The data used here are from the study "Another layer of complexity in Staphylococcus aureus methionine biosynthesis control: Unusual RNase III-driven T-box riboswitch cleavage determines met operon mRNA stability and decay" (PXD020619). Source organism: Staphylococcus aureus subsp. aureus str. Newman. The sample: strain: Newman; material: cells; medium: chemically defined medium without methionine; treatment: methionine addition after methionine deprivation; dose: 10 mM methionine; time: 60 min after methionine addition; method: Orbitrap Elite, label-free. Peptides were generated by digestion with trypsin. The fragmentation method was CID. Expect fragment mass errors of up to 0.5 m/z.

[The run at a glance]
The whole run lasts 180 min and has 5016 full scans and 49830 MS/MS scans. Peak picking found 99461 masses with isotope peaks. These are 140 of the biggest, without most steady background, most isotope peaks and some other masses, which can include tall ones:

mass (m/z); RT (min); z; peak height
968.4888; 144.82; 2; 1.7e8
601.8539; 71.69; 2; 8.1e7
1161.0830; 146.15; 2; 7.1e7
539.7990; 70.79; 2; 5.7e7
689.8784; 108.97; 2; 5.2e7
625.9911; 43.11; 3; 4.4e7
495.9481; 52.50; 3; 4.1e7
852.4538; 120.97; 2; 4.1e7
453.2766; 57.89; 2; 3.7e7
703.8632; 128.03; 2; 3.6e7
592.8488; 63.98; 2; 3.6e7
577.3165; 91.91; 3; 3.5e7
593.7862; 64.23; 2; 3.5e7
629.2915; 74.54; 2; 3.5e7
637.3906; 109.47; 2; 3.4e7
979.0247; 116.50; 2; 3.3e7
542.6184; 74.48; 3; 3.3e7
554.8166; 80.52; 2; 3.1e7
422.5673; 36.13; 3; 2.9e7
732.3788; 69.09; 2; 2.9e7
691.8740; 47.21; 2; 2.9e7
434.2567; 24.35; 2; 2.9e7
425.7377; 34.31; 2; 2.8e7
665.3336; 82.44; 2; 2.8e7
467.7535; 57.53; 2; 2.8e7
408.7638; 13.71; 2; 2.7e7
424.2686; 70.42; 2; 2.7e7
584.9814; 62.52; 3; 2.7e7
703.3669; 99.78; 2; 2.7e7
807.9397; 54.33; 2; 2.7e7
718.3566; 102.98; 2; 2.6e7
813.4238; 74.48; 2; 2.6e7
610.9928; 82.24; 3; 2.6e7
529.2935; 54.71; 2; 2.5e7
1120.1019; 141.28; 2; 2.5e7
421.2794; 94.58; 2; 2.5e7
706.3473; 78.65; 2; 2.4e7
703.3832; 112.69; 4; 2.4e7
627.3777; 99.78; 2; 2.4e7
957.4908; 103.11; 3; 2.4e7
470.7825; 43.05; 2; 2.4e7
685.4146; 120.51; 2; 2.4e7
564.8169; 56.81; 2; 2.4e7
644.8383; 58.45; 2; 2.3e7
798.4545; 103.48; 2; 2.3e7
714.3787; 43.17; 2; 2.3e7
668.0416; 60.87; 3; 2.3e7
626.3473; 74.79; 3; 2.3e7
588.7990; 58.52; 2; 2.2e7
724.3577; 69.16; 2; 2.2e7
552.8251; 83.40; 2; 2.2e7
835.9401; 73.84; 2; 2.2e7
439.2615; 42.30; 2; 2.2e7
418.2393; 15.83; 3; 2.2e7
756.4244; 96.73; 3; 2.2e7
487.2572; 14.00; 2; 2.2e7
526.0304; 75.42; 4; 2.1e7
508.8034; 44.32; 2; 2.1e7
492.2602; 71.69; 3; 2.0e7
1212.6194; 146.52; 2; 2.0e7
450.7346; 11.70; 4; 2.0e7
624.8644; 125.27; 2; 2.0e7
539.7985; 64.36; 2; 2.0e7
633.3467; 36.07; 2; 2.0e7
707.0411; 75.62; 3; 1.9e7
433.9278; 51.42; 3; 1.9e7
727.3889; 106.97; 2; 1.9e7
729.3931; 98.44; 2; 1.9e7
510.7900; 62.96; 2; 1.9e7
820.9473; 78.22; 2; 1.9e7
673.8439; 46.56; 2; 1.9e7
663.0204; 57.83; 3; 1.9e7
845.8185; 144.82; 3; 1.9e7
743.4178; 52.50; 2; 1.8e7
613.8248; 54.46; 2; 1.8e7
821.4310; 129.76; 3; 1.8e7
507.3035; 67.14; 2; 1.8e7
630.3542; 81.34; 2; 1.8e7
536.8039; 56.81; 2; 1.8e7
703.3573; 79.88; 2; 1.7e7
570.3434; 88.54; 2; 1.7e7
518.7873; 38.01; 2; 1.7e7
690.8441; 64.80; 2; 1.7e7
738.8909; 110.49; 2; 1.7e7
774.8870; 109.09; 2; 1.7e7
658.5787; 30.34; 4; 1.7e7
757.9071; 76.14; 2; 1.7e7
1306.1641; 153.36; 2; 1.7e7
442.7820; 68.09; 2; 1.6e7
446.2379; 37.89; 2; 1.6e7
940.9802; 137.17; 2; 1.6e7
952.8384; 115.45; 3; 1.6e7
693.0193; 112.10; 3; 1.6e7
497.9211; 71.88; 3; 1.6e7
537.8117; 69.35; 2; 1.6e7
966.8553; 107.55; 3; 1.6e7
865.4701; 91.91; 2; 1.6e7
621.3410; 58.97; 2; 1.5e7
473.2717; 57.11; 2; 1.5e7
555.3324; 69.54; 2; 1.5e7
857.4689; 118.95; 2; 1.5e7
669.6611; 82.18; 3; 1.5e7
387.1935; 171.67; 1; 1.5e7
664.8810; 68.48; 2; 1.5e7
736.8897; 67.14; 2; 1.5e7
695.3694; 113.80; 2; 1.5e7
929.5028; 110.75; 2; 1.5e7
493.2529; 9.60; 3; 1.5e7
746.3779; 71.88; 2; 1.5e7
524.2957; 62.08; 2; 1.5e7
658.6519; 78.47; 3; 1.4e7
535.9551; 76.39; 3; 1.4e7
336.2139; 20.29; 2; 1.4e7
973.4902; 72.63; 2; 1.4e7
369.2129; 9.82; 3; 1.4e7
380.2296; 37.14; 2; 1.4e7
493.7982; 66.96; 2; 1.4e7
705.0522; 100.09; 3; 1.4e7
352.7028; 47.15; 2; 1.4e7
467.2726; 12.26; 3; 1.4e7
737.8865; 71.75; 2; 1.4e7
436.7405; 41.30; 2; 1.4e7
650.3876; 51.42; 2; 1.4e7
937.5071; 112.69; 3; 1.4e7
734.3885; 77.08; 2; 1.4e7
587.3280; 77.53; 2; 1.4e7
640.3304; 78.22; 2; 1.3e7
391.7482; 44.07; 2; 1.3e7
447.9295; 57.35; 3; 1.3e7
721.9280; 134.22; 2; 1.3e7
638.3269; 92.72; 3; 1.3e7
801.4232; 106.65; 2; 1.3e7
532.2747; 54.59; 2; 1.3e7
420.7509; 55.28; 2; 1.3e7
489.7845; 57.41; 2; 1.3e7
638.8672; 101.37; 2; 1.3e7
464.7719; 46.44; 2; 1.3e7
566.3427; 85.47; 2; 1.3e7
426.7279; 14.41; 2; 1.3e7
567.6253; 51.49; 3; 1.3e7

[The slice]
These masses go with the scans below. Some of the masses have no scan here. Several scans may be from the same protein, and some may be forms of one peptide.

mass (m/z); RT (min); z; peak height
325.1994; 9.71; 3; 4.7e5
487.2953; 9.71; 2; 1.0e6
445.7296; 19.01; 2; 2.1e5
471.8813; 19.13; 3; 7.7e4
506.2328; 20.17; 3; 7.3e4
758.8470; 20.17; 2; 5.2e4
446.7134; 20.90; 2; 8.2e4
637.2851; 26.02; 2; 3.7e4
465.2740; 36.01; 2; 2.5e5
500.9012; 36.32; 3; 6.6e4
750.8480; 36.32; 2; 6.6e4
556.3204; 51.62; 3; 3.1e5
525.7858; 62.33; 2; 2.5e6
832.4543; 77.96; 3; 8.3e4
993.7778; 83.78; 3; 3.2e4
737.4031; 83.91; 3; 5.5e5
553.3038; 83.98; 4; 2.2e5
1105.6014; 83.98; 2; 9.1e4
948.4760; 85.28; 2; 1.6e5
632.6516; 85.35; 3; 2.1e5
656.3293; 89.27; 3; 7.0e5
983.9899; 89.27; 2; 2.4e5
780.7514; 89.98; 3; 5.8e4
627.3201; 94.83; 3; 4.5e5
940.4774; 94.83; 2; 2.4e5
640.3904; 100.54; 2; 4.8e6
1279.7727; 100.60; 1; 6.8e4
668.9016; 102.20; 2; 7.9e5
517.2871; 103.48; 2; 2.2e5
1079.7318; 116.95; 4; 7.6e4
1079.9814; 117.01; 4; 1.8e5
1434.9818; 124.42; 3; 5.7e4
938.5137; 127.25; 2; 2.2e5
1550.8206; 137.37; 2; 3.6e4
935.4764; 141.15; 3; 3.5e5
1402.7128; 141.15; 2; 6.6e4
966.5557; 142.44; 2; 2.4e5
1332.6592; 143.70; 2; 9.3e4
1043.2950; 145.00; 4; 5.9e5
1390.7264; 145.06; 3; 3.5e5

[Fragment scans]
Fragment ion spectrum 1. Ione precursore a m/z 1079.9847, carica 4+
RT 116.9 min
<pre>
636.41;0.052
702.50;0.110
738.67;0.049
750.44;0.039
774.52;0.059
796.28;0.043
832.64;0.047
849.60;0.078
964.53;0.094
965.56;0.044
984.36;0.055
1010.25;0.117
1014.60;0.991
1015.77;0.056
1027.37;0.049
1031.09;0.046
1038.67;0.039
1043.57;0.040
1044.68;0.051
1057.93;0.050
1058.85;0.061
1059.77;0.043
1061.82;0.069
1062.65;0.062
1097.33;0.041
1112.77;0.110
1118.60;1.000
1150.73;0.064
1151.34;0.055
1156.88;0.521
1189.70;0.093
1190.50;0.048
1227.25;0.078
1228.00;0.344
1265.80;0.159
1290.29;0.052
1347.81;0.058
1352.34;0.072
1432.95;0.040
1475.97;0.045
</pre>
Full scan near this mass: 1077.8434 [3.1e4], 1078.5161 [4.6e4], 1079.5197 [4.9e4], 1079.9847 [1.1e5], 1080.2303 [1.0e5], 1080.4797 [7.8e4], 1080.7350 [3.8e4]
Assignment: FDPYLNVDPGTM[Oxidation]SPYQHGEVFVTDDGAETDLDLGHYER picked at isotope +1
Est. probability: 0.85
Competing matches: something unlisted, probability 0.15
Source protein: CTP synthase (pyrG, A6QIX1)
Ions assigned: {"636.41": "b5", "750.44": "b6", "774.52": "y6", "849.60": "b7", "964.53": "b8", "965.56": "b8 iso1", "1043.57": "b9-H2O", "1118.60": "b10", "1156.88": "y31+++", "1189.70": "y32+++", "1228.00": "y33+++", "1347.81": "y11"}

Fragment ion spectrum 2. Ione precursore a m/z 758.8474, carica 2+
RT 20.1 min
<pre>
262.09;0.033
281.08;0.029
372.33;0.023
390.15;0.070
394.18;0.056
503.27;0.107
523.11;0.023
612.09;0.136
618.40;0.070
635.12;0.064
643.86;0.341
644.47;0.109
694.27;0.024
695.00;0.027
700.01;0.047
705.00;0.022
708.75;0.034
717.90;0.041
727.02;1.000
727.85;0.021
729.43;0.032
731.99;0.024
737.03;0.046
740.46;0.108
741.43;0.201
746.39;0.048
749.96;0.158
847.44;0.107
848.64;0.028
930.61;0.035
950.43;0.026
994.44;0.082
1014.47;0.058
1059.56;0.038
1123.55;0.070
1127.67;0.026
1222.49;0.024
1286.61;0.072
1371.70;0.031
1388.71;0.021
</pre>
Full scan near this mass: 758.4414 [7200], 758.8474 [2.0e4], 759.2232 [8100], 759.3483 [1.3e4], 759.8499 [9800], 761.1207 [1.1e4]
Assignment: TEYEM[Oxidation]TQDLKDK
Est. probability: 0.99
Competing matches: none in contention
Source protein: CTP synthase (pyrG, A6QIX1)
Ions assigned: {"262.09": "y2", "372.33": "y3-H2O", "390.15": "y3", "394.18": "b3", "503.27": "y4", "523.11": "b4", "618.40": "y5", "643.86": "y10++", "729.43": "y6-NH3", "746.39": "y6", "749.96": "prec-H2O++", "847.44": "y7", "848.64": "y7 iso1", "994.44": "y8", "1014.47": "b8", "1123.55": "y9", "1286.61": "y10"}

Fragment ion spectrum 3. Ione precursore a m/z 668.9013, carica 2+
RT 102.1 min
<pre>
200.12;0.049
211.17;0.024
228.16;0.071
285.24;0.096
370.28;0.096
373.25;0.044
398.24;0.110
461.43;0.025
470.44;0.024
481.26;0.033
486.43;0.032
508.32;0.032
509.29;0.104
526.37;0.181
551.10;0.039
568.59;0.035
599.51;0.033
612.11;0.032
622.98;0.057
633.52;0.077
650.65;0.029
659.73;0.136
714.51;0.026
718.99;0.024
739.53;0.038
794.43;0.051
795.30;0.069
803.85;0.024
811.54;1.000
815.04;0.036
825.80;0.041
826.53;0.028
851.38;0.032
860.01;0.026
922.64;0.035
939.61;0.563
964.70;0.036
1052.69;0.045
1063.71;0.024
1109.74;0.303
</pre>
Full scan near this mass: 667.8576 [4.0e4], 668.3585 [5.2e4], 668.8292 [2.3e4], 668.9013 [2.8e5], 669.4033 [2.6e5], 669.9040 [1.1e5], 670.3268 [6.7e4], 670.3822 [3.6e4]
Assignment: [Carbamidomethyl]-GLGIQPDLIVVR
Est. probability: 0.75
Competing matches: something unlisted, probability 0.25
Source protein: CTP synthase (pyrG, A6QIX1), if the peptide is right
Ions assigned: {"200.12": "a2", "211.17": "b2-NH3", "228.16": "b2", "285.24": "b3", "370.28": "a4", "373.25": "y3", "398.24": "b4", "470.44": "y8++", "486.43": "y4", "508.32": "b5-H2O", "509.29": "b5-NH3", "526.37": "b5", "599.51": "y5", "612.11": "y11++", "659.73": "prec-H2O++", "714.51": "y6", "794.43": "y7-NH3", "811.54": "y7", "851.38": "b8", "922.64": "y8-NH3", "939.61": "y8", "964.70": "b9", "1052.69": "y9", "1063.71": "b10", "1109.74": "y10"}

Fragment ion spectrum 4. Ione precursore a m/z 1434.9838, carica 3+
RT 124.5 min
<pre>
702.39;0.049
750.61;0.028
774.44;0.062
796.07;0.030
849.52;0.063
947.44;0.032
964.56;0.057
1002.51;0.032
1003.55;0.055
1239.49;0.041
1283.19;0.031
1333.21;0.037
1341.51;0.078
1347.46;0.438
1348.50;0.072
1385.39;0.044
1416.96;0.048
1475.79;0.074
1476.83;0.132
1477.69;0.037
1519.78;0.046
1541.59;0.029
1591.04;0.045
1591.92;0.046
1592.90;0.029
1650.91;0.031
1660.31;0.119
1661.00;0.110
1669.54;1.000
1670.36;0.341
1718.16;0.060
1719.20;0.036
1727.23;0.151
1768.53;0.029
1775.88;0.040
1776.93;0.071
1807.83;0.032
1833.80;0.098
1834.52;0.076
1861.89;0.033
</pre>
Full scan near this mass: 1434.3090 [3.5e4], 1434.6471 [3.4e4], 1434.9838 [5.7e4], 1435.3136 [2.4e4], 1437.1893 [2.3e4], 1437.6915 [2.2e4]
Assignment: FDPYLNVDPGTMSPYQ[Deamidated]HGEVFVTDDGAETDLDLGHYER picked at isotope +2
Est. probability: 0.60
Competing matches: FDPYLNVDPGTMSPYQHGEVFVTDDGAETDLDLGHYER picked at isotope +3, probability 0.30
Either deamidation, or the instrument picked a heavier isotope.
Source protein: CTP synthase (pyrG, A6QIX1)
Ions assigned (first sequence): {"774.44": "y6", "796.07": "y14++", "849.52": "b7", "947.44": "b8-NH3", "964.56": "b8", "1002.51": "y8", "1475.79": "y13", "1660.31": "y30-H2O++", "1661.00": "y30-NH3++", "1669.54": "y30++", "1727.23": "y31++", "1833.80": "y33++"}

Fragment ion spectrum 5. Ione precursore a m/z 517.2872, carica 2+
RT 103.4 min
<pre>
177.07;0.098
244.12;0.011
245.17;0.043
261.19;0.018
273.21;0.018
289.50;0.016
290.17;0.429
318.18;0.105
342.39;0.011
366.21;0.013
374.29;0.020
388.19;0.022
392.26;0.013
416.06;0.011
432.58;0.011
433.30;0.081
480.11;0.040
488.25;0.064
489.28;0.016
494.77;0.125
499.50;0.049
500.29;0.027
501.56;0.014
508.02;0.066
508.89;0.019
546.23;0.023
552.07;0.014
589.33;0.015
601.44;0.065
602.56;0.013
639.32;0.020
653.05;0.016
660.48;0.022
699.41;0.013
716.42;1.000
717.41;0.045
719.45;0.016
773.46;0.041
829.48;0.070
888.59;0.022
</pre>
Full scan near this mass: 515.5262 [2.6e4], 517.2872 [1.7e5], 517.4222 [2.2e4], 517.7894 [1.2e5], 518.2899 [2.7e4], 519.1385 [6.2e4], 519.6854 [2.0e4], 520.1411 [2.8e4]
Assignment: [Carbamidomethyl]-FIDINLNK
Est. probability: 0.85
Competing matches: something unlisted, probability 0.15
Source protein: CTP synthase (pyrG, A6QIX1)
Ions assigned: {"177.07": "a1", "261.19": "y2", "290.17": "a2", "318.18": "b2", "374.29": "y3", "433.30": "b3", "488.25": "y4", "489.28": "y4 iso1", "546.23": "b4", "601.44": "y5", "602.56": "y5 iso1", "660.48": "b5", "716.42": "y6", "717.41": "y6 iso1", "773.46": "b6", "829.48": "y7"}

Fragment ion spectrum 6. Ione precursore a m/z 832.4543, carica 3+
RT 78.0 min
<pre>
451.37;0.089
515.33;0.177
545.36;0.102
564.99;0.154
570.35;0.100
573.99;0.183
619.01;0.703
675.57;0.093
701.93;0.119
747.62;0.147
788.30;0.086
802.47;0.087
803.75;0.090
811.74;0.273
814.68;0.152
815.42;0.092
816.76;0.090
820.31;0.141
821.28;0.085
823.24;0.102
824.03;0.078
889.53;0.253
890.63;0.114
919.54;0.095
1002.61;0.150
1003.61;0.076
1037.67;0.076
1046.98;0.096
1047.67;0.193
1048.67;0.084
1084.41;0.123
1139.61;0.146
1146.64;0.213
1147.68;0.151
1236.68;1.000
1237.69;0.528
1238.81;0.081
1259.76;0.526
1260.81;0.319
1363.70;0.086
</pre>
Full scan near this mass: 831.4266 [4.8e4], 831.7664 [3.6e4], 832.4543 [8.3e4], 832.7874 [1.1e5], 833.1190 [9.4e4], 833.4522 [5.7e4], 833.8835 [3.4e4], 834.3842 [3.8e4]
Assignment: RGDYLGGTVQVIPHITNEIKER
Est. probability: 0.99
Competing matches: none in contention
Source protein: CTP synthase (pyrG, A6QIX1)
Ions assigned: {"545.36": "y4", "564.99": "b11-H2O++", "570.35": "y9++ or b16+++", "573.99": "b11++", "619.01": "y10++", "675.57": "y11++", "747.62": "b14++", "802.47": "b8-H2O", "820.31": "b8", "821.28": "b8 iso1", "889.53": "y7", "890.63": "y7 iso1", "919.54": "b9", "1002.61": "y8", "1003.61": "y8 iso1", "1047.67": "b10", "1048.67": "b10 iso1", "1084.41": "y19++", "1139.61": "y9", "1146.64": "b11", "1147.68": "b11 iso1", "1236.68": "y10", "1237.69": "y10 iso1", "1259.76": "b12", "1260.81": "b12 iso1"}

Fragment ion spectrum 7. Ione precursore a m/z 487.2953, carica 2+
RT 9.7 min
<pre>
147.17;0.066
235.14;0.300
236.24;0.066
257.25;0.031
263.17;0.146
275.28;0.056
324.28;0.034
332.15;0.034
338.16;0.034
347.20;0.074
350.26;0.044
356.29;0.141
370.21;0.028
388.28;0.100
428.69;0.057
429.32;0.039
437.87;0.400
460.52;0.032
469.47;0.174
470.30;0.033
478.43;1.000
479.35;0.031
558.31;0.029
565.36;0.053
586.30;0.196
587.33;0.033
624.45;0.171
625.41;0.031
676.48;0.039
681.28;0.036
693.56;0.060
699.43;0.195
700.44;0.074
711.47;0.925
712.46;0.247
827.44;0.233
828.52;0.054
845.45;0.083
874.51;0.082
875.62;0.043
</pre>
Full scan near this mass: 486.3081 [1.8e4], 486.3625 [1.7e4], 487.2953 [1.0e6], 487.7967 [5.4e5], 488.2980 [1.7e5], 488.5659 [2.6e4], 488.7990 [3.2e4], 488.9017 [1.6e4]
Assignment: VYSHVLKK
Est. probability: 0.99
Competing matches: none in contention
Source protein: CTP synthase (pyrG, A6QIX1)
Ions assigned: {"147.17": "y1", "235.14": "a2", "257.25": "y2-H2O", "263.17": "b2", "275.28": "y2", "332.15": "b3-H2O", "350.26": "b3", "356.29": "y6++", "388.28": "y3", "437.87": "y7++", "478.43": "prec-H2O++", "558.31": "a5", "586.30": "b5", "587.33": "b5 iso1", "624.45": "y5", "625.41": "y5 iso1", "693.56": "y6-H2O", "699.43": "b6", "700.44": "b6 iso1", "711.47": "y6", "712.46": "y6 iso1", "827.44": "b7", "828.52": "b7 iso1", "874.51": "y7", "875.62": "y7 iso1"}

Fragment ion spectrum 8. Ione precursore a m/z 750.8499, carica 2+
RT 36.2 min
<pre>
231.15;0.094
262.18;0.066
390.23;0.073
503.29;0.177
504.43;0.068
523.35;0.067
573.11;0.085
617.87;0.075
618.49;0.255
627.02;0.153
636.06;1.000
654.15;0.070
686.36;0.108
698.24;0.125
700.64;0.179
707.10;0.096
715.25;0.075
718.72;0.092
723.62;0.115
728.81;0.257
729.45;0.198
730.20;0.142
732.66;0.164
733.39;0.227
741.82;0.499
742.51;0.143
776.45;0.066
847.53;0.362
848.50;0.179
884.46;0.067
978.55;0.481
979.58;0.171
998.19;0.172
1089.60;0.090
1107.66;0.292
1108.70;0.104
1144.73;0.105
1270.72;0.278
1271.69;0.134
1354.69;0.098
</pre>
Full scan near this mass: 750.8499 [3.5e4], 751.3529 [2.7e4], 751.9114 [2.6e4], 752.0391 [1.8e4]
Against scan 2, this peptide measures about 15.99 Da lighter. Recurring here: scan 2's b4, y2, y3, y4, y5 and y7. Moved by the same mass, divided by the ion's charge: scan 2's y8 to 978.55, y9 to 1107.66, y10 to 1270.72, y10++ to 636.06.
Assignment: TEYEMTQDLKDK
Est. probability: 0.99
Competing matches: none in contention
Source protein: CTP synthase (pyrG, A6QIX1)
Ions assigned: {"231.15": "b2", "262.18": "y2", "390.23": "y3", "503.29": "y4", "504.43": "y4 iso1", "523.35": "b4", "618.49": "y5", "627.02": "y10-H2O++", "636.06": "y10++", "654.15": "b5", "700.64": "y11++", "729.45": "y6-NH3", "741.82": "prec-H2O++", "847.53": "y7", "848.50": "y7 iso1", "978.55": "y8", "979.58": "y8 iso1", "1089.60": "y9-H2O", "1107.66": "y9", "1108.70": "y9 iso1", "1270.72": "y10", "1271.69": "y10 iso1", "1354.69": "b11"}

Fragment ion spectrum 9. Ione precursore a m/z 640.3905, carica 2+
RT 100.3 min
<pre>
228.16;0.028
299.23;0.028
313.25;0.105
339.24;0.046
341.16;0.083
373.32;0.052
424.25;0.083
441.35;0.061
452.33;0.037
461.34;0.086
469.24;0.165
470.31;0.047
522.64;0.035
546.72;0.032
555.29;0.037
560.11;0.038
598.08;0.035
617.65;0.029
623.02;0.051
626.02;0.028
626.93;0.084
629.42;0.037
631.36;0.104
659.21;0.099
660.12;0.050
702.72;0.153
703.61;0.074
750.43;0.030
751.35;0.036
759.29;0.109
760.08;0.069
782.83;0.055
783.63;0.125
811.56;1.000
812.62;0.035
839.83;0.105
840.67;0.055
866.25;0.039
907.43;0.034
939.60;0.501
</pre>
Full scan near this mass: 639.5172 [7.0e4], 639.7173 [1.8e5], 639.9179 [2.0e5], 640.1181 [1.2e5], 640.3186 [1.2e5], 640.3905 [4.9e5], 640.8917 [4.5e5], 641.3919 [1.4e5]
Assignment: GLGIQPDLIVVR
Est. probability: 0.90
Competing matches: none in contention
Source protein: CTP synthase (pyrG, A6QIX1)
Ions assigned: {"228.16": "b3", "313.25": "a4", "341.16": "b4", "373.32": "y3", "441.35": "a5", "452.33": "b5-NH3", "461.34": "y8-H2O++", "469.24": "b5", "631.36": "prec-H2O++", "811.56": "y7", "812.62": "y7 iso1", "907.43": "b9", "939.60": "y8"}

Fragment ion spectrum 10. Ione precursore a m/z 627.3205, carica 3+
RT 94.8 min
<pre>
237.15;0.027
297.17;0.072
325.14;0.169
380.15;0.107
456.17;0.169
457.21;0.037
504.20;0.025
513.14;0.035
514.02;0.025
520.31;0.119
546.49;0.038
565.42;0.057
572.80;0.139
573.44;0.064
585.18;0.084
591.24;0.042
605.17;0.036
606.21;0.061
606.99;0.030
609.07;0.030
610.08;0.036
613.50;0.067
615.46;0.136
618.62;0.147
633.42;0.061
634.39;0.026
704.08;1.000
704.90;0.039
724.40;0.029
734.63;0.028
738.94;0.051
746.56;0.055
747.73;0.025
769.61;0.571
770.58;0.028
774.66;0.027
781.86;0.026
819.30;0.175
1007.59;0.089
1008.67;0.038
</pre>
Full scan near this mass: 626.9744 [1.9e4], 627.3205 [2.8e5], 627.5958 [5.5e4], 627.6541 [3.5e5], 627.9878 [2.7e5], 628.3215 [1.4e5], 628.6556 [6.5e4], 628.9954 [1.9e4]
Assignment: ENVMYVHC[Carbamidomethyl]TLLPYIK
Est. probability: 0.99
Competing matches: none in contention
Source protein: CTP synthase (pyrG, A6QIX1)
Ions assigned: {"325.14": "b3-H2O", "456.17": "b4-H2O", "520.31": "y4", "572.80": "y9++", "615.46": "b10-H2O++ or y5-H2O", "633.42": "y5", "634.39": "y5 iso1", "704.08": "y11++", "746.56": "y6", "747.73": "y6 iso1", "769.61": "y12++", "819.30": "y13++", "1007.59": "y8", "1008.67": "y8 iso1"}

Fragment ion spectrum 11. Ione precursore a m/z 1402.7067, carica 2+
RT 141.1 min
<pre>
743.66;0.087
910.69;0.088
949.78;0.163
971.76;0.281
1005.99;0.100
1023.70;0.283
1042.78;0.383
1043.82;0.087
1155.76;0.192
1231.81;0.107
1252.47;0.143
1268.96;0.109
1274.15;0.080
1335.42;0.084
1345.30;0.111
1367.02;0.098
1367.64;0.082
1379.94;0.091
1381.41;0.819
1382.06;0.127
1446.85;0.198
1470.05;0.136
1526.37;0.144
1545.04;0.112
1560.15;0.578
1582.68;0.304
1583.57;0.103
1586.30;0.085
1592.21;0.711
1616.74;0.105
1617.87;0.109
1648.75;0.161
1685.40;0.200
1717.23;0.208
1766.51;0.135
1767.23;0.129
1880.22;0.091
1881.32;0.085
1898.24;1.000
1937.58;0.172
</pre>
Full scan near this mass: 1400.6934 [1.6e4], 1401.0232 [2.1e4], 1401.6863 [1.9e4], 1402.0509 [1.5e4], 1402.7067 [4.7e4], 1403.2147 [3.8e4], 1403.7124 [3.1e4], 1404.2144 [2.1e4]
Assignment: DADSLYEIPLQLSQQNMDDIVIKR
Est. probability: 0.90
Competing matches: none in contention
Source protein: CTP synthase (pyrG, A6QIX1)
Ions assigned: {"743.66": "y6", "949.78": "y16++", "971.76": "y8-H2O", "1231.81": "y10", "1252.47": "y21++", "1345.30": "y23++", "1446.85": "y12", "1560.15": "y13", "1880.22": "y16-H2O", "1881.32": "y16-H2O iso1", "1898.24": "y16"}

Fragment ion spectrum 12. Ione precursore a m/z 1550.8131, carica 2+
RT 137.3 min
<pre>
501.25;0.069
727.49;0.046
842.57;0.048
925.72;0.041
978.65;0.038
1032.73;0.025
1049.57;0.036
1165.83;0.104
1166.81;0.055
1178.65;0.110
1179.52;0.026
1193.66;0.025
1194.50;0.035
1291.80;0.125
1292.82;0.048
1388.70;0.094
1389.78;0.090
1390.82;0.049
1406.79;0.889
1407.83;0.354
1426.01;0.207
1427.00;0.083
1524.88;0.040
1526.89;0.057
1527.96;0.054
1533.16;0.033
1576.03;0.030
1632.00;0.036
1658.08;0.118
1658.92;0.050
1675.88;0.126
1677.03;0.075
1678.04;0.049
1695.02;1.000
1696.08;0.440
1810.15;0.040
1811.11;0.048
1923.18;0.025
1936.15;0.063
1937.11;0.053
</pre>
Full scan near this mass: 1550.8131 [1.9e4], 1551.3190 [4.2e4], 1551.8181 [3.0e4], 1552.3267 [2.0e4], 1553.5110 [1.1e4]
Assignment: NVLGLEGAHSAELDPATPYPIIDLLPEQK
Est. probability: 0.90
Competing matches: none in contention
Source protein: CTP synthase (pyrG, A6QIX1)
Ions assigned: {"501.25": "y4", "727.49": "y6", "842.57": "y7", "978.65": "b10", "1032.73": "b11-NH3", "1049.57": "b11", "1165.83": "y10", "1166.81": "y10 iso1", "1178.65": "b12", "1179.52": "b12 iso1", "1291.80": "b13", "1292.82": "b13 iso1", "1388.70": "b14-H2O", "1406.79": "b14", "1407.83": "b14 iso1", "1426.01": "y12", "1427.00": "y12 iso1", "1526.89": "y13", "1527.96": "y13 iso1", "1658.08": "b17-H2O", "1675.88": "b17", "1695.02": "y15", "1696.08": "y15 iso1", "1810.15": "y16", "1811.11": "y16 iso1", "1923.18": "y17", "1936.15": "b19", "1937.11": "b19 iso1"}

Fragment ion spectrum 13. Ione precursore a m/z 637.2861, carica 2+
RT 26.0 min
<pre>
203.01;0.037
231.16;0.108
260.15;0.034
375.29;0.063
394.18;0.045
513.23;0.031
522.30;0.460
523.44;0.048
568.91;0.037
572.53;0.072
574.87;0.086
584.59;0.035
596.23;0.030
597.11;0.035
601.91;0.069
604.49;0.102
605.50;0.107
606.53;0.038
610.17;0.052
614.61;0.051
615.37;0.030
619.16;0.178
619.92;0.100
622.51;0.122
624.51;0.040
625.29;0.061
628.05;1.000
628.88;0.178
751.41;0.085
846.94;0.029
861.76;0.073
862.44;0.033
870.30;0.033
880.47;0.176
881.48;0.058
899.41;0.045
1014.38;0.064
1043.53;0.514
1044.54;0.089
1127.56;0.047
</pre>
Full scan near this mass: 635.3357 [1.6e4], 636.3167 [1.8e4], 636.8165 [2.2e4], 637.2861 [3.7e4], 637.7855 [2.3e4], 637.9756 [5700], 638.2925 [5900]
Compared with scan 2, this peptide measures about 243.12 Da lighter. The peaks in common include scan 2's b3 and b8. Moved by the same mass: scan 2's y4 to 260.15 (y2 here), y5 to 375.29 (y3 here), y7 to 604.49 (y5 here), y8 to 751.41 (y6 here), y9 to 880.47 (y7 here).
Assignment: TEYEM[Oxidation]TQDLK
Est. probability: 0.99
Competing matches: none in contention
Source protein: CTP synthase (pyrG, A6QIX1)
Ions assigned: {"231.16": "b2", "260.15": "y2", "375.29": "y3", "394.18": "b3", "522.30": "y8++", "604.49": "y5", "628.05": "prec-H2O++", "751.41": "y6", "862.44": "y7-H2O", "880.47": "y7", "899.41": "b7", "1014.38": "b8", "1043.53": "y8", "1044.54": "y8 iso1", "1127.56": "b9"}

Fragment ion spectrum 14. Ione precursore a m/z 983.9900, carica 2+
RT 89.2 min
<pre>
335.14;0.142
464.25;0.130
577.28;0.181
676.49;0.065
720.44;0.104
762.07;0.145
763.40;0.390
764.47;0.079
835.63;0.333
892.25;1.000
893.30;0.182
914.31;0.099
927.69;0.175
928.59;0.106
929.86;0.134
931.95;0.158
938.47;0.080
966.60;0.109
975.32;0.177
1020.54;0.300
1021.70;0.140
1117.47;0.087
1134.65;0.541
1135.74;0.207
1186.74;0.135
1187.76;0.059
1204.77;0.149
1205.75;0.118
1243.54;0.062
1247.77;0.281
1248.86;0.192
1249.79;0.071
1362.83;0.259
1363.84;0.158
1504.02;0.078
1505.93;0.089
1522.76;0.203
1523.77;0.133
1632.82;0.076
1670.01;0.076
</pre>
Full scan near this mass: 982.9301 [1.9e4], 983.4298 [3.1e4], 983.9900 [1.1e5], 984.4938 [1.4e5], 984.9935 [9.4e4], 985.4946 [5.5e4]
Assignment: IALFC[Carbamidomethyl]DINKESVIEC[Carbamidomethyl]R
Est. probability: 0.99
Competing matches: none in contention
Source protein: CTP synthase (pyrG, A6QIX1)
Ions assigned: {"335.14": "y2", "464.25": "y3", "577.28": "y4", "676.49": "y5", "720.44": "b6", "762.07": "y12++", "763.40": "y6", "764.47": "y6 iso1", "835.63": "y13++", "892.25": "y14++ or y7", "927.69": "y15++", "975.32": "prec-H2O++", "1020.54": "y8", "1021.70": "y8 iso1", "1117.47": "y9-NH3", "1134.65": "y9", "1135.74": "y9 iso1", "1186.74": "b10-H2O", "1204.77": "b10", "1205.75": "b10 iso1", "1247.77": "y10", "1248.86": "y10 iso1", "1362.83": "y11", "1363.84": "y11 iso1", "1504.02": "b13", "1522.76": "y12", "1523.77": "y12 iso1", "1632.82": "b14", "1670.01": "y13"}

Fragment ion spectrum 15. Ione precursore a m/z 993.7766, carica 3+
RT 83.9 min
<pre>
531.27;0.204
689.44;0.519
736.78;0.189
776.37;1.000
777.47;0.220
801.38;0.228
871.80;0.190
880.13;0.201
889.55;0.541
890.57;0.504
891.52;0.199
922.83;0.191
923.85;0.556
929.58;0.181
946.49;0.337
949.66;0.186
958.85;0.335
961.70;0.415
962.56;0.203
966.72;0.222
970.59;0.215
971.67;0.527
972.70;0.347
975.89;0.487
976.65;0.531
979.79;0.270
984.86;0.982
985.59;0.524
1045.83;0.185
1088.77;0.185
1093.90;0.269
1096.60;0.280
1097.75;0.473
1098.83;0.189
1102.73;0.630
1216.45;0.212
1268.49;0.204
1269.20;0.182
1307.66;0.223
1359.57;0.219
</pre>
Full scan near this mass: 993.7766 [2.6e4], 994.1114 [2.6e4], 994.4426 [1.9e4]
Assignment: YEFNNDYREQLEAN[Deamidated]GM[Oxidation]VISGTSPDGR
Est. probability: 0.95
Competing matches: none in contention
Source protein: CTP synthase (pyrG, A6QIX1)
Ions assigned: {"531.27": "y5", "689.44": "y7", "736.78": "b11++", "776.37": "y8", "777.47": "y8 iso1", "801.38": "b12++", "889.55": "y9", "922.83": "b15++", "946.49": "b7", "970.59": "y10-H2O", "1102.73": "b18++", "1268.49": "b22++", "1307.66": "y13", "1359.57": "b10"}

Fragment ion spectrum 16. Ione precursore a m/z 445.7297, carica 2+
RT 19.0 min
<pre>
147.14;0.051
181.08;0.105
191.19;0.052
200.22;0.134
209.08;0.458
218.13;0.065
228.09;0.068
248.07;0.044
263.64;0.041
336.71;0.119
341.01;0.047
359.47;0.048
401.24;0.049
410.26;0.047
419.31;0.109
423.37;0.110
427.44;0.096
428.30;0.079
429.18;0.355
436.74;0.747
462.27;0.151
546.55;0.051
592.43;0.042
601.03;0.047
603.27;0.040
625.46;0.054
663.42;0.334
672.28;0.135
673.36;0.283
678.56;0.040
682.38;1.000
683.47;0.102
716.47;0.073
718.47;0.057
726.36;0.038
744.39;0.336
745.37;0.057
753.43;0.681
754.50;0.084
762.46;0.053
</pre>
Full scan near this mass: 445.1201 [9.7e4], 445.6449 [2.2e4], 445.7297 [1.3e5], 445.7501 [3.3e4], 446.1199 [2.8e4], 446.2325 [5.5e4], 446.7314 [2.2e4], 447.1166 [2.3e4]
Assignment: HAGYPFAK
Est. probability: 0.99
Competing matches: none in contention
Source protein: CTP synthase (pyrG, A6QIX1)
Ions assigned: {"147.14": "y1", "181.08": "a2", "191.19": "b2-H2O", "200.22": "y2-H2O", "209.08": "b2", "218.13": "y2", "248.07": "b3-H2O", "401.24": "a4", "429.18": "b4", "436.74": "prec-H2O++", "462.27": "y4", "625.46": "y5", "673.36": "b6", "682.38": "y6", "683.47": "y6 iso1", "716.47": "a7", "726.36": "b7-H2O", "744.39": "b7", "745.37": "b7 iso1", "753.43": "y7", "754.50": "y7 iso1"}

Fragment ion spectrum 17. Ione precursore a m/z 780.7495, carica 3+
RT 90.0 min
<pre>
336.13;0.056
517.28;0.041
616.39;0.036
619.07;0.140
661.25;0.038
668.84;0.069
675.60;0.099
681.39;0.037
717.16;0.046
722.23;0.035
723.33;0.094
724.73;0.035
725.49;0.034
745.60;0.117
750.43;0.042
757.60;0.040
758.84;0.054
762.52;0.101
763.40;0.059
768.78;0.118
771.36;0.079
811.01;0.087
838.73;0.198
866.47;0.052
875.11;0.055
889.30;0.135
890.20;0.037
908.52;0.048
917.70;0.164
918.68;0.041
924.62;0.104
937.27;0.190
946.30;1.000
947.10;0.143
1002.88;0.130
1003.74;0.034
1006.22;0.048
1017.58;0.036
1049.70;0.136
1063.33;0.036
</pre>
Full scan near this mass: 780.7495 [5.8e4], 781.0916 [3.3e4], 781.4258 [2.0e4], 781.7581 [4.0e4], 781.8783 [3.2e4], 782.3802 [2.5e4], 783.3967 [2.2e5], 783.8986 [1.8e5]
Assignment: GDYLGGTVQVIPHITNEIKER picked at isotope +1
Est. probability: 0.55
Competing matches: GDYLGGTVQVIPHITN[Deamidated]EIKER, probability 0.45
Either deamidation, or the instrument picked a heavier isotope.
Source protein: CTP synthase (pyrG, A6QIX1)
Ions assigned (first sequence): {"336.13": "b3", "619.07": "y10++", "675.60": "y11++", "723.33": "y19+++", "771.36": "y6-NH3", "838.73": "y14++", "917.70": "y16++", "937.27": "y17-H2O++", "946.30": "y17++", "1002.88": "y18++"}

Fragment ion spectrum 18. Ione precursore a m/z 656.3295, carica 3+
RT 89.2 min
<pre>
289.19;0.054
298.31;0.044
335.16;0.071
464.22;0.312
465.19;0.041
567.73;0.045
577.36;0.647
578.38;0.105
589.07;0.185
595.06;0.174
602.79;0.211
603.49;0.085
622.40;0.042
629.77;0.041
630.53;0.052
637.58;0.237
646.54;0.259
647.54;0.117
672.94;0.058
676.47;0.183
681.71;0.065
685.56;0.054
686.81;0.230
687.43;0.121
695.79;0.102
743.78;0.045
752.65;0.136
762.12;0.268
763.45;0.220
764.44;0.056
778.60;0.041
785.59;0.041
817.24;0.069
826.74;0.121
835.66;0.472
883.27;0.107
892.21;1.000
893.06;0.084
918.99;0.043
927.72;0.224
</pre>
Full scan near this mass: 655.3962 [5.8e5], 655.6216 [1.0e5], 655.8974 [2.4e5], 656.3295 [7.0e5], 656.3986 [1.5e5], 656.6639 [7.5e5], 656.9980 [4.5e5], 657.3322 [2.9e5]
Same neutral mass as scan 14, in a different charge state and at about the same time. Shared peaks include scan 14's y2, y3, y4, y5, y6, y12++, y13++ and y15++.
Assignment: IALFC[Carbamidomethyl]DINKESVIEC[Carbamidomethyl]R
Est. probability: 0.99
Competing matches: none in contention
Source protein: CTP synthase (pyrG, A6QIX1)
Ions assigned: {"289.19": "y4++", "298.31": "b3", "335.16": "y2", "464.22": "y3", "465.19": "y3 iso1", "567.73": "y9++", "577.36": "y4", "578.38": "y4 iso1", "595.06": "y14+++", "602.79": "b10++", "637.58": "b11-H2O++", "646.54": "b11++", "672.94": "y11-H2O++", "676.47": "y5", "686.81": "b12-H2O++", "695.79": "b12++", "752.65": "b13++", "762.12": "y12++", "763.45": "y6", "764.44": "y6 iso1", "817.24": "b14++", "835.66": "y13++", "892.21": "y14++", "927.72": "y15++"}

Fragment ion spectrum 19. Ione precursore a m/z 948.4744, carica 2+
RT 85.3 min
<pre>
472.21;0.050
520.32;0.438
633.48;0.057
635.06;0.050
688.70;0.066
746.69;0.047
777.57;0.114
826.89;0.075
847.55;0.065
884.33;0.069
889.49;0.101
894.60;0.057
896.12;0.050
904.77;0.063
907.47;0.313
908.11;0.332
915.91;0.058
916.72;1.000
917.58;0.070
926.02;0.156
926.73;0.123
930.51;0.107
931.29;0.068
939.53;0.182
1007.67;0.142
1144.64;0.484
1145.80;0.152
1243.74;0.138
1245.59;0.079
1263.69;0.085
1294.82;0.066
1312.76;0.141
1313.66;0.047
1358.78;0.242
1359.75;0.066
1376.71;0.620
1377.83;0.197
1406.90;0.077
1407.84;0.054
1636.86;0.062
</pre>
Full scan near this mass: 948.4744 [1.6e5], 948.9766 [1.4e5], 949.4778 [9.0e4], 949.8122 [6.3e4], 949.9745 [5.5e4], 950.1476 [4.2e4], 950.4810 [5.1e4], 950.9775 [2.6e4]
Against scan 10, this peptide measures about 15.99 Da heavier. Recurring here: that scan's y4, y5, y6 and y8. Moved by the same mass, divided by the ion's charge: that scan's y12++ to 777.57, y13++ to 826.89.
Assignment: ENVM[Oxidation]YVHC[Carbamidomethyl]TLLPYIK
Est. probability: 0.99
Competing matches: none in contention
Source protein: CTP synthase (pyrG, A6QIX1)
Ions assigned: {"472.21": "b4-H2O", "520.32": "y4", "633.48": "y5", "746.69": "y6", "777.57": "y12++", "826.89": "y13++", "847.55": "y7", "884.33": "y14++", "889.49": "b7", "939.53": "prec-H2O++", "1007.67": "y8", "1144.64": "y9", "1145.80": "y9 iso1", "1243.74": "y10", "1245.59": "b10-H2O", "1263.69": "b10", "1358.78": "b11-H2O", "1376.71": "b11", "1377.83": "b11 iso1", "1406.90": "y11", "1407.84": "y11 iso1", "1636.86": "b13"}

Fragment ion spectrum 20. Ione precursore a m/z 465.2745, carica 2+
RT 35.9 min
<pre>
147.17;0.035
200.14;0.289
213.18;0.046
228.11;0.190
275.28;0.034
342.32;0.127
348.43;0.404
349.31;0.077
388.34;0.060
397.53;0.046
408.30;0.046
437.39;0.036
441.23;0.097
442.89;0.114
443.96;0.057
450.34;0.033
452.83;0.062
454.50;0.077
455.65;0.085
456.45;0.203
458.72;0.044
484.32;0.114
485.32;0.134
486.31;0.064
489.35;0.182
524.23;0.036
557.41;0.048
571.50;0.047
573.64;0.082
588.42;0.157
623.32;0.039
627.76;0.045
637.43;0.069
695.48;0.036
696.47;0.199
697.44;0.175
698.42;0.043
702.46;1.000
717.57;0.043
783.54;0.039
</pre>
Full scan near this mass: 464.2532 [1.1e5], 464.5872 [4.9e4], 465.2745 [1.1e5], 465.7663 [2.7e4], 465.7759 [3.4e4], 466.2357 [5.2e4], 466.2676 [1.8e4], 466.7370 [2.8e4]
Assignment: [Carbamidomethyl]-GLNVTIQK
Est. probability: 0.85
Competing matches: something unlisted, probability 0.15
Source protein: CTP synthase (pyrG, A6QIX1)
Ions assigned: {"147.17": "y1", "200.14": "a2", "228.11": "b2", "275.28": "y2", "342.32": "b3", "388.34": "y3", "408.30": "y7++", "441.23": "b4", "456.45": "prec-H2O++", "489.35": "y4", "524.23": "b5-H2O", "588.42": "y5", "637.43": "b6-H2O", "702.46": "y6", "783.54": "b7"}

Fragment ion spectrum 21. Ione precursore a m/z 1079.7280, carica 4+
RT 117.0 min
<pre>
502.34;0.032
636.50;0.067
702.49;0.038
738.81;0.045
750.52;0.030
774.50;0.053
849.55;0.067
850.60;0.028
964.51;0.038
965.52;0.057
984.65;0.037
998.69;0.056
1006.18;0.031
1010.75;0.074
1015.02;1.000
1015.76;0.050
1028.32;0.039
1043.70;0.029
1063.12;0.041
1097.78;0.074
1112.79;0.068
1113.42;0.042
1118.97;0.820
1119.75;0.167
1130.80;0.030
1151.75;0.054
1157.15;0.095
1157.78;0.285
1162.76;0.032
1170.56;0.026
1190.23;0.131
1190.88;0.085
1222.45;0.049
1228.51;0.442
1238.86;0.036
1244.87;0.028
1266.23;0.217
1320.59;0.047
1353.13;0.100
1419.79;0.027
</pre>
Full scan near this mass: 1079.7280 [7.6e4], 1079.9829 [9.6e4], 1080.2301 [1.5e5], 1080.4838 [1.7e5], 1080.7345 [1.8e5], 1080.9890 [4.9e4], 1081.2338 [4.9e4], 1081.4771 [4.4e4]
Assignment: FDPYLNVDPGTM[Oxidation]SPYQHGEVFVTDDGAETDLDLGHYER
Est. probability: 0.60
Competing matches: something unlisted, probability 0.40
Source protein: CTP synthase (pyrG, A6QIX1), if the peptide is right
Ions assigned: {"636.50": "b5", "750.52": "b6", "774.50": "y6", "849.55": "b7", "850.60": "b7 iso1", "964.51": "b8", "1043.70": "b9-H2O"}

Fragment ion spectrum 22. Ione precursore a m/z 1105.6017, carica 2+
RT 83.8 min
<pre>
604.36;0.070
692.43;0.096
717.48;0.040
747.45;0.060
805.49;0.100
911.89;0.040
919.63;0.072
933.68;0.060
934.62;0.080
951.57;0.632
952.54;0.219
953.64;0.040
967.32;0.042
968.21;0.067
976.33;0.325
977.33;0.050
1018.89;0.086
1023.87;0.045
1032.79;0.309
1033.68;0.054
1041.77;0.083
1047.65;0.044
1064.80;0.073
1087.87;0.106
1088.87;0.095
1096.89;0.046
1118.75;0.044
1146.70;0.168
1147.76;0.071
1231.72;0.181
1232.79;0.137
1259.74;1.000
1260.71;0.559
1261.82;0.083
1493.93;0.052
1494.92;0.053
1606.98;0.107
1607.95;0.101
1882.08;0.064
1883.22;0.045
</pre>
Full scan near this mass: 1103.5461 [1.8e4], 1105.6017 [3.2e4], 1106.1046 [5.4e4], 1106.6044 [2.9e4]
Compared with scan 6, the neutral mass is about 285.15 Da lighter. Shared peaks include that scan's b9, b11, b12 and b14++. Shifted by that mass: scan 6's y7 to 604.36 (y5 here), y8 to 717.48 (y6 here), y10 to 951.57 (y8 here).
Assignment: RGDYLGGTVQVIPHITNEIK
Est. probability: 0.99
Competing matches: none in contention
Source protein: CTP synthase (pyrG, A6QIX1)
Ions assigned: {"604.36": "y5", "717.48": "y6", "747.45": "b14++", "919.63": "b9", "933.68": "y8-H2O", "934.62": "y8-NH3", "951.57": "y8", "952.54": "y8 iso1", "976.33": "b18++", "1018.89": "y19-H2O++", "1032.79": "b19++", "1064.80": "y9", "1096.89": "prec-H2O++", "1118.75": "a11", "1146.70": "b11", "1147.76": "b11 iso1", "1231.72": "a12", "1259.74": "b12", "1260.71": "b12 iso1", "1493.93": "b14", "1494.92": "b14 iso1", "1606.98": "b15", "1607.95": "b15 iso1", "1882.08": "y17", "1883.22": "y17 iso1"}

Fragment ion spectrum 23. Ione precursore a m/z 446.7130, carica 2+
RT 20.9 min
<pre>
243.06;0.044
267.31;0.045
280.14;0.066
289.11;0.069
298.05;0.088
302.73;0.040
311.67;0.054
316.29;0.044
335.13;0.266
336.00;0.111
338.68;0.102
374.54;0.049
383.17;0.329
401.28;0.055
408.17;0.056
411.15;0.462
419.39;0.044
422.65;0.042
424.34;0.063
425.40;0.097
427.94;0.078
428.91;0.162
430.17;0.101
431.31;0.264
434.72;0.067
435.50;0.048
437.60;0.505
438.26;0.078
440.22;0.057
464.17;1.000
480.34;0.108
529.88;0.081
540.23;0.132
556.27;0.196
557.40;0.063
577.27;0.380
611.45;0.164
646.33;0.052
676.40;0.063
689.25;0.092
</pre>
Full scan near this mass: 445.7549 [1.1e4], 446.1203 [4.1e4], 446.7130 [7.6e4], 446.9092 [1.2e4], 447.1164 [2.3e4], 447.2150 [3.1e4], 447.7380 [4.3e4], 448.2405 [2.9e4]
Relative to scan 14, the neutral mass is about 1074.55 Da lighter. Recurring here: that scan's y2, y3, y4 and y5.
Assignment: ESVIEC[Carbamidomethyl]R
Est. probability: 0.98
Competing matches: none in contention
Source protein: CTP synthase (pyrG, A6QIX1)
Ions assigned: {"298.05": "b3-H2O", "316.29": "b3", "335.13": "y2", "338.68": "y5++", "411.15": "b4-H2O", "437.60": "prec-H2O++", "464.17": "y3", "540.23": "b5-H2O", "577.27": "y4", "676.40": "y5"}

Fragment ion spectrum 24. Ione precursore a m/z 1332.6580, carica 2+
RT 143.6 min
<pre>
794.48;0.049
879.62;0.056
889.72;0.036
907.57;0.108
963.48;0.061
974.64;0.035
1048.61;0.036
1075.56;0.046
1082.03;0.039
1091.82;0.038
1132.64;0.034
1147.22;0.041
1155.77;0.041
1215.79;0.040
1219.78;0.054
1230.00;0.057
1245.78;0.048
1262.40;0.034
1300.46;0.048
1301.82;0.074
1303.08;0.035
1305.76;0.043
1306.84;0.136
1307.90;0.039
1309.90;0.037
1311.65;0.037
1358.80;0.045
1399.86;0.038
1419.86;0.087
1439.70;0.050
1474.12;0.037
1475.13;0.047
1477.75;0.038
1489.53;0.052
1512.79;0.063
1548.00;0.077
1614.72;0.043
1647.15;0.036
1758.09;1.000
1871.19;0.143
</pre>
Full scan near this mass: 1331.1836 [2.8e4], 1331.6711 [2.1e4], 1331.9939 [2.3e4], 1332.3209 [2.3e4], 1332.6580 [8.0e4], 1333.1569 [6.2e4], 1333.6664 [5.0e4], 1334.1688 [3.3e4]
Relative to scan 11, the neutral mass is about 140.10 Da lighter. Shifted by that mass: that scan's y10 to 1091.82 (y9 here), y12 to 1306.84 (y11 here), y13 to 1419.86 (y12 here), y16 to 1758.09 (y15 here).
Assignment: DADSLYEIPLQLSQQNM[Oxidation]DDIVIK
Est. probability: 0.90
Competing matches: none in contention
Source protein: CTP synthase (pyrG, A6QIX1)
Ions assigned: {"794.48": "b7", "907.57": "b8", "1091.82": "y9", "1219.78": "y10", "1245.78": "b11", "1306.84": "y11", "1307.90": "y11 iso1", "1358.80": "b12", "1419.86": "y12", "1548.00": "y13", "1758.09": "y15", "1871.19": "y16"}

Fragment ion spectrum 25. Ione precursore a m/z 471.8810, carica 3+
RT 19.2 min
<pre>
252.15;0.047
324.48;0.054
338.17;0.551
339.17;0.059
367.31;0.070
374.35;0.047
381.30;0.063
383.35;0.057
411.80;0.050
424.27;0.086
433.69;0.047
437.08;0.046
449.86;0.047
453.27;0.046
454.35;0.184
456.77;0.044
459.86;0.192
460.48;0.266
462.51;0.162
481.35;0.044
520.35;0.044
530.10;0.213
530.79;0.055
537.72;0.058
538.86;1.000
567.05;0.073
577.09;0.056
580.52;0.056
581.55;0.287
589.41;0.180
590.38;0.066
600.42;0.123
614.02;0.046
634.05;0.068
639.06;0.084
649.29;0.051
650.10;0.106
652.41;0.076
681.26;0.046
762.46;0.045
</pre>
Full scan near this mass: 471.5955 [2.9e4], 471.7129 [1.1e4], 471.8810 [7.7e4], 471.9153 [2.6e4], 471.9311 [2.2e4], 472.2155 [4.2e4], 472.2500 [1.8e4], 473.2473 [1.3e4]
Assignment: HRYEFNNDYR
Est. probability: 0.99
Competing matches: none in contention
Source protein: CTP synthase (pyrG, A6QIX1)
Ions assigned: {"338.17": "y2", "367.31": "b5++", "424.27": "b6++", "453.27": "y3", "481.35": "b7++", "530.10": "b8-H2O++ or b8-NH3++", "538.86": "b8++", "639.06": "y9++", "681.26": "y5"}

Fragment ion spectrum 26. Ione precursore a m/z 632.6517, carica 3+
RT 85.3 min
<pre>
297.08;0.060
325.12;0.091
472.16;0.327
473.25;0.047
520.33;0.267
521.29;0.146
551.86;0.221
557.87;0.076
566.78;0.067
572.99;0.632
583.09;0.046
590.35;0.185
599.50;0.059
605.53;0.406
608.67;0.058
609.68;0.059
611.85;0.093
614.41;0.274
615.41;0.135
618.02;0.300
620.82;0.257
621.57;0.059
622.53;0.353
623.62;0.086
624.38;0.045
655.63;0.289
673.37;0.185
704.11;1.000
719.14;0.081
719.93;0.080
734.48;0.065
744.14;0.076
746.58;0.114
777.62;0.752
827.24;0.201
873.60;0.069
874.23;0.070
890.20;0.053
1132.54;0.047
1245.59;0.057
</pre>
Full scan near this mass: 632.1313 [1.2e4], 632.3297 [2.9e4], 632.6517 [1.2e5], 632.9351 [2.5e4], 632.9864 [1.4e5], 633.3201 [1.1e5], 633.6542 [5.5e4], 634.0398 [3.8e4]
The same neutral mass as scan 19, at another charge and at about the same time. The peaks in common include that scan's y4, y6, y12++ and y13++.
Assignment: ENVM[Oxidation]YVHC[Carbamidomethyl]TLLPYIK
Est. probability: 0.99
Competing matches: none in contention
Source protein: CTP synthase (pyrG, A6QIX1)
Ions assigned: {"325.12": "b3-H2O", "472.16": "b4-H2O", "520.33": "y4", "551.86": "y13+++", "566.78": "b9-H2O++", "572.99": "y9++", "622.53": "y10++", "704.11": "y11++", "746.58": "y6", "777.62": "y12++", "827.24": "y13++", "1132.54": "b9-H2O", "1245.59": "b10-H2O"}

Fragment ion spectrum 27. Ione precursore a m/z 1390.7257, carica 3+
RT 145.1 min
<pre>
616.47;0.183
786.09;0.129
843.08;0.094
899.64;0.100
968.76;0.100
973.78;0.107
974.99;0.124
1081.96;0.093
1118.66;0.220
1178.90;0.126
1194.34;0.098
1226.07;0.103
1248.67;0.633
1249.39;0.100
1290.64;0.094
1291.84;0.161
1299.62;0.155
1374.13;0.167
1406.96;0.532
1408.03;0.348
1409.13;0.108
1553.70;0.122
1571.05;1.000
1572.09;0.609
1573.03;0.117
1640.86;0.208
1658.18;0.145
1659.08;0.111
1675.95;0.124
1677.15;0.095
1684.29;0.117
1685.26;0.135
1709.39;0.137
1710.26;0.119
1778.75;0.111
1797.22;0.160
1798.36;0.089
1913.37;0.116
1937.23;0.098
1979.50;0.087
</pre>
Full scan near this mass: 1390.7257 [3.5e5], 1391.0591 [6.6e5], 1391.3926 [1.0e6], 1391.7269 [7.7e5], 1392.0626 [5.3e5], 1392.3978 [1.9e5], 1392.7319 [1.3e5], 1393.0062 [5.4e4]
Relative to scan 12, this peptide measures about 1069.54 Da heavier. Recurring here: that scan's b12, b13, b14 and b17. Moved by the same mass: scan 12's y4 to 1571.05 (y14 here), y6 to 1797.22 (y16 here).
Assignment: NVLGLEGAHSAELDPATPYPIIDLLPEQKDIEDLGGTLR
Est. probability: 0.90
Competing matches: none in contention
Source protein: CTP synthase (pyrG, A6QIX1)
Ions assigned: {"616.47": "y6", "786.09": "y14++", "968.76": "b19++", "973.78": "y9", "1178.90": "b12", "1248.67": "y22++", "1291.84": "b13", "1374.13": "y25-H2O++", "1406.96": "b14", "1408.03": "b14 iso1", "1571.05": "y14", "1572.09": "y14 iso1", "1658.18": "b17-H2O", "1659.08": "b17-H2O iso1", "1675.95": "b17", "1677.15": "b17 iso1", "1684.29": "y15", "1685.26": "y15 iso1", "1797.22": "y16", "1798.36": "y16 iso1", "1979.50": "y37++"}

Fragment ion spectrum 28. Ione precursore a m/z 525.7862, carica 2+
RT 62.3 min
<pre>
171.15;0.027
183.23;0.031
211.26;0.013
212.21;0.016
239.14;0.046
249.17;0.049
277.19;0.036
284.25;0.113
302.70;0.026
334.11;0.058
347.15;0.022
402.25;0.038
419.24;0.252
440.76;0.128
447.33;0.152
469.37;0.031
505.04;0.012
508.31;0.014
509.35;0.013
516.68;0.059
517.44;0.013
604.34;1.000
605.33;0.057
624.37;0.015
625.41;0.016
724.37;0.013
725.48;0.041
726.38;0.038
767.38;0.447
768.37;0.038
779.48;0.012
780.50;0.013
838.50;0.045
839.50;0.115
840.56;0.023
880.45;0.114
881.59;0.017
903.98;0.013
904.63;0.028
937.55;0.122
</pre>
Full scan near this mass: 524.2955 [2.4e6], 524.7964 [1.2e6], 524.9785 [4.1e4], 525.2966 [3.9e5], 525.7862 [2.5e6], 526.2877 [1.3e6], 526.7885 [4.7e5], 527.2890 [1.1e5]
Assignment: LGLYPC[Carbamidomethyl]SIK
Est. probability: 0.99
Competing matches: none in contention
Source protein: CTP synthase (pyrG, A6QIX1)
Ions assigned: {"171.15": "b2", "284.25": "b3", "302.70": "y5++", "347.15": "y3", "419.24": "a4", "440.76": "y7++", "447.33": "b4", "469.37": "y8++", "604.34": "y5", "605.33": "y5 iso1", "767.38": "y6", "768.37": "y6 iso1", "880.45": "y7", "881.59": "y7 iso1", "904.63": "b8", "937.55": "y8"}

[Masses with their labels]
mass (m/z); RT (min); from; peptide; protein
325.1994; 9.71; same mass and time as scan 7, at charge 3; VYSHVLKK; pyrG
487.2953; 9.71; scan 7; VYSHVLKK; pyrG
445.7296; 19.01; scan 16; HAGYPFAK; pyrG
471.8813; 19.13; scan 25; HRYEFNNDYR; pyrG
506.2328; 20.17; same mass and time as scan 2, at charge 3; TEYEM[Oxidation]TQDLKDK; pyrG
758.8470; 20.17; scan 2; TEYEM[Oxidation]TQDLKDK; pyrG
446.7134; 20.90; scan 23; ESVIEC[Carbamidomethyl]R; pyrG
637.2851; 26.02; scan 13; TEYEM[Oxidation]TQDLK; pyrG
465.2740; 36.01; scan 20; [Carbamidomethyl]-GLNVTIQK; pyrG
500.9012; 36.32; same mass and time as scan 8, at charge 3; TEYEMTQDLKDK; pyrG
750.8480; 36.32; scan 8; TEYEMTQDLKDK; pyrG
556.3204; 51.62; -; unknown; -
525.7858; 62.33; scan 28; LGLYPC[Carbamidomethyl]SIK; pyrG
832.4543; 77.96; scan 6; RGDYLGGTVQVIPHITNEIKER; pyrG
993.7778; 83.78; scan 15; YEFNNDYREQLEAN[Deamidated]GM[Oxidation]VISGTSPDGR; pyrG
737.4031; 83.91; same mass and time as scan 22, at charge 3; RGDYLGGTVQVIPHITNEIK; pyrG
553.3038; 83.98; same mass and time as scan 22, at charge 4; RGDYLGGTVQVIPHITNEIK; pyrG
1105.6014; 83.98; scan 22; RGDYLGGTVQVIPHITNEIK; pyrG
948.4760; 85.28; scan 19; ENVM[Oxidation]YVHC[Carbamidomethyl]TLLPYIK; pyrG
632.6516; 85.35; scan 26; ENVM[Oxidation]YVHC[Carbamidomethyl]TLLPYIK; pyrG
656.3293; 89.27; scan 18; IALFC[Carbamidomethyl]DINKESVIEC[Carbamidomethyl]R; pyrG
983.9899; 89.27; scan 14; IALFC[Carbamidomethyl]DINKESVIEC[Carbamidomethyl]R; pyrG
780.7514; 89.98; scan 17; GDYLGGTVQVIPHITNEIKER picked at isotope +1 (uncertain); pyrG
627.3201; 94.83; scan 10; ENVMYVHC[Carbamidomethyl]TLLPYIK; pyrG
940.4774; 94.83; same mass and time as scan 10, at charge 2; ENVMYVHC[Carbamidomethyl]TLLPYIK; pyrG
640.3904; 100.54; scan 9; GLGIQPDLIVVR; pyrG
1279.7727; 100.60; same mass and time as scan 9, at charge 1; GLGIQPDLIVVR; pyrG
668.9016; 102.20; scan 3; [Carbamidomethyl]-GLGIQPDLIVVR (uncertain); pyrG, if the peptide is right
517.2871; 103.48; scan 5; [Carbamidomethyl]-FIDINLNK; pyrG
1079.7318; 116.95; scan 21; FDPYLNVDPGTM[Oxidation]SPYQHGEVFVTDDGAETDLDLGHYER (uncertain); pyrG, if the peptide is right
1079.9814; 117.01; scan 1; FDPYLNVDPGTM[Oxidation]SPYQHGEVFVTDDGAETDLDLGHYER picked at isotope +1; pyrG
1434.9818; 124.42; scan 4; FDPYLNVDPGTMSPYQ[Deamidated]HGEVFVTDDGAETDLDLGHYER picked at isotope +2 (uncertain); pyrG
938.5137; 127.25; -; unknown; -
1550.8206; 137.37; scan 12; NVLGLEGAHSAELDPATPYPIIDLLPEQK; pyrG
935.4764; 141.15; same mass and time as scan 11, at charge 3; DADSLYEIPLQLSQQNMDDIVIKR; pyrG
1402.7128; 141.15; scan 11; DADSLYEIPLQLSQQNMDDIVIKR; pyrG
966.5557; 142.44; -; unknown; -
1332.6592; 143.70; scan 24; DADSLYEIPLQLSQQNM[Oxidation]DDIVIK; pyrG
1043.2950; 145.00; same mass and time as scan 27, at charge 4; NVLGLEGAHSAELDPATPYPIIDLLPEQKDIEDLGGTLR; pyrG
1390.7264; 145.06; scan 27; NVLGLEGAHSAELDPATPYPIIDLLPEQKDIEDLGGTLR; pyrG

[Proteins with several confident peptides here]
- Scans 1, 2, 4, 5, 6, 7, 8, 9, 10, 11, 12, 13, 14, 15, 16, 17, 18, 19, 20, 22, 23, 24, 25, 26, 27 and 28: 21 peptides of CTP synthase (pyrG, A6QIX1). These scans cover residues 32-85, 94-101, 104-125, 168-182, 201-264, 316-323, 395-442 and 462-489 of its 536 residues. Scans 3 and 21 may belong here too.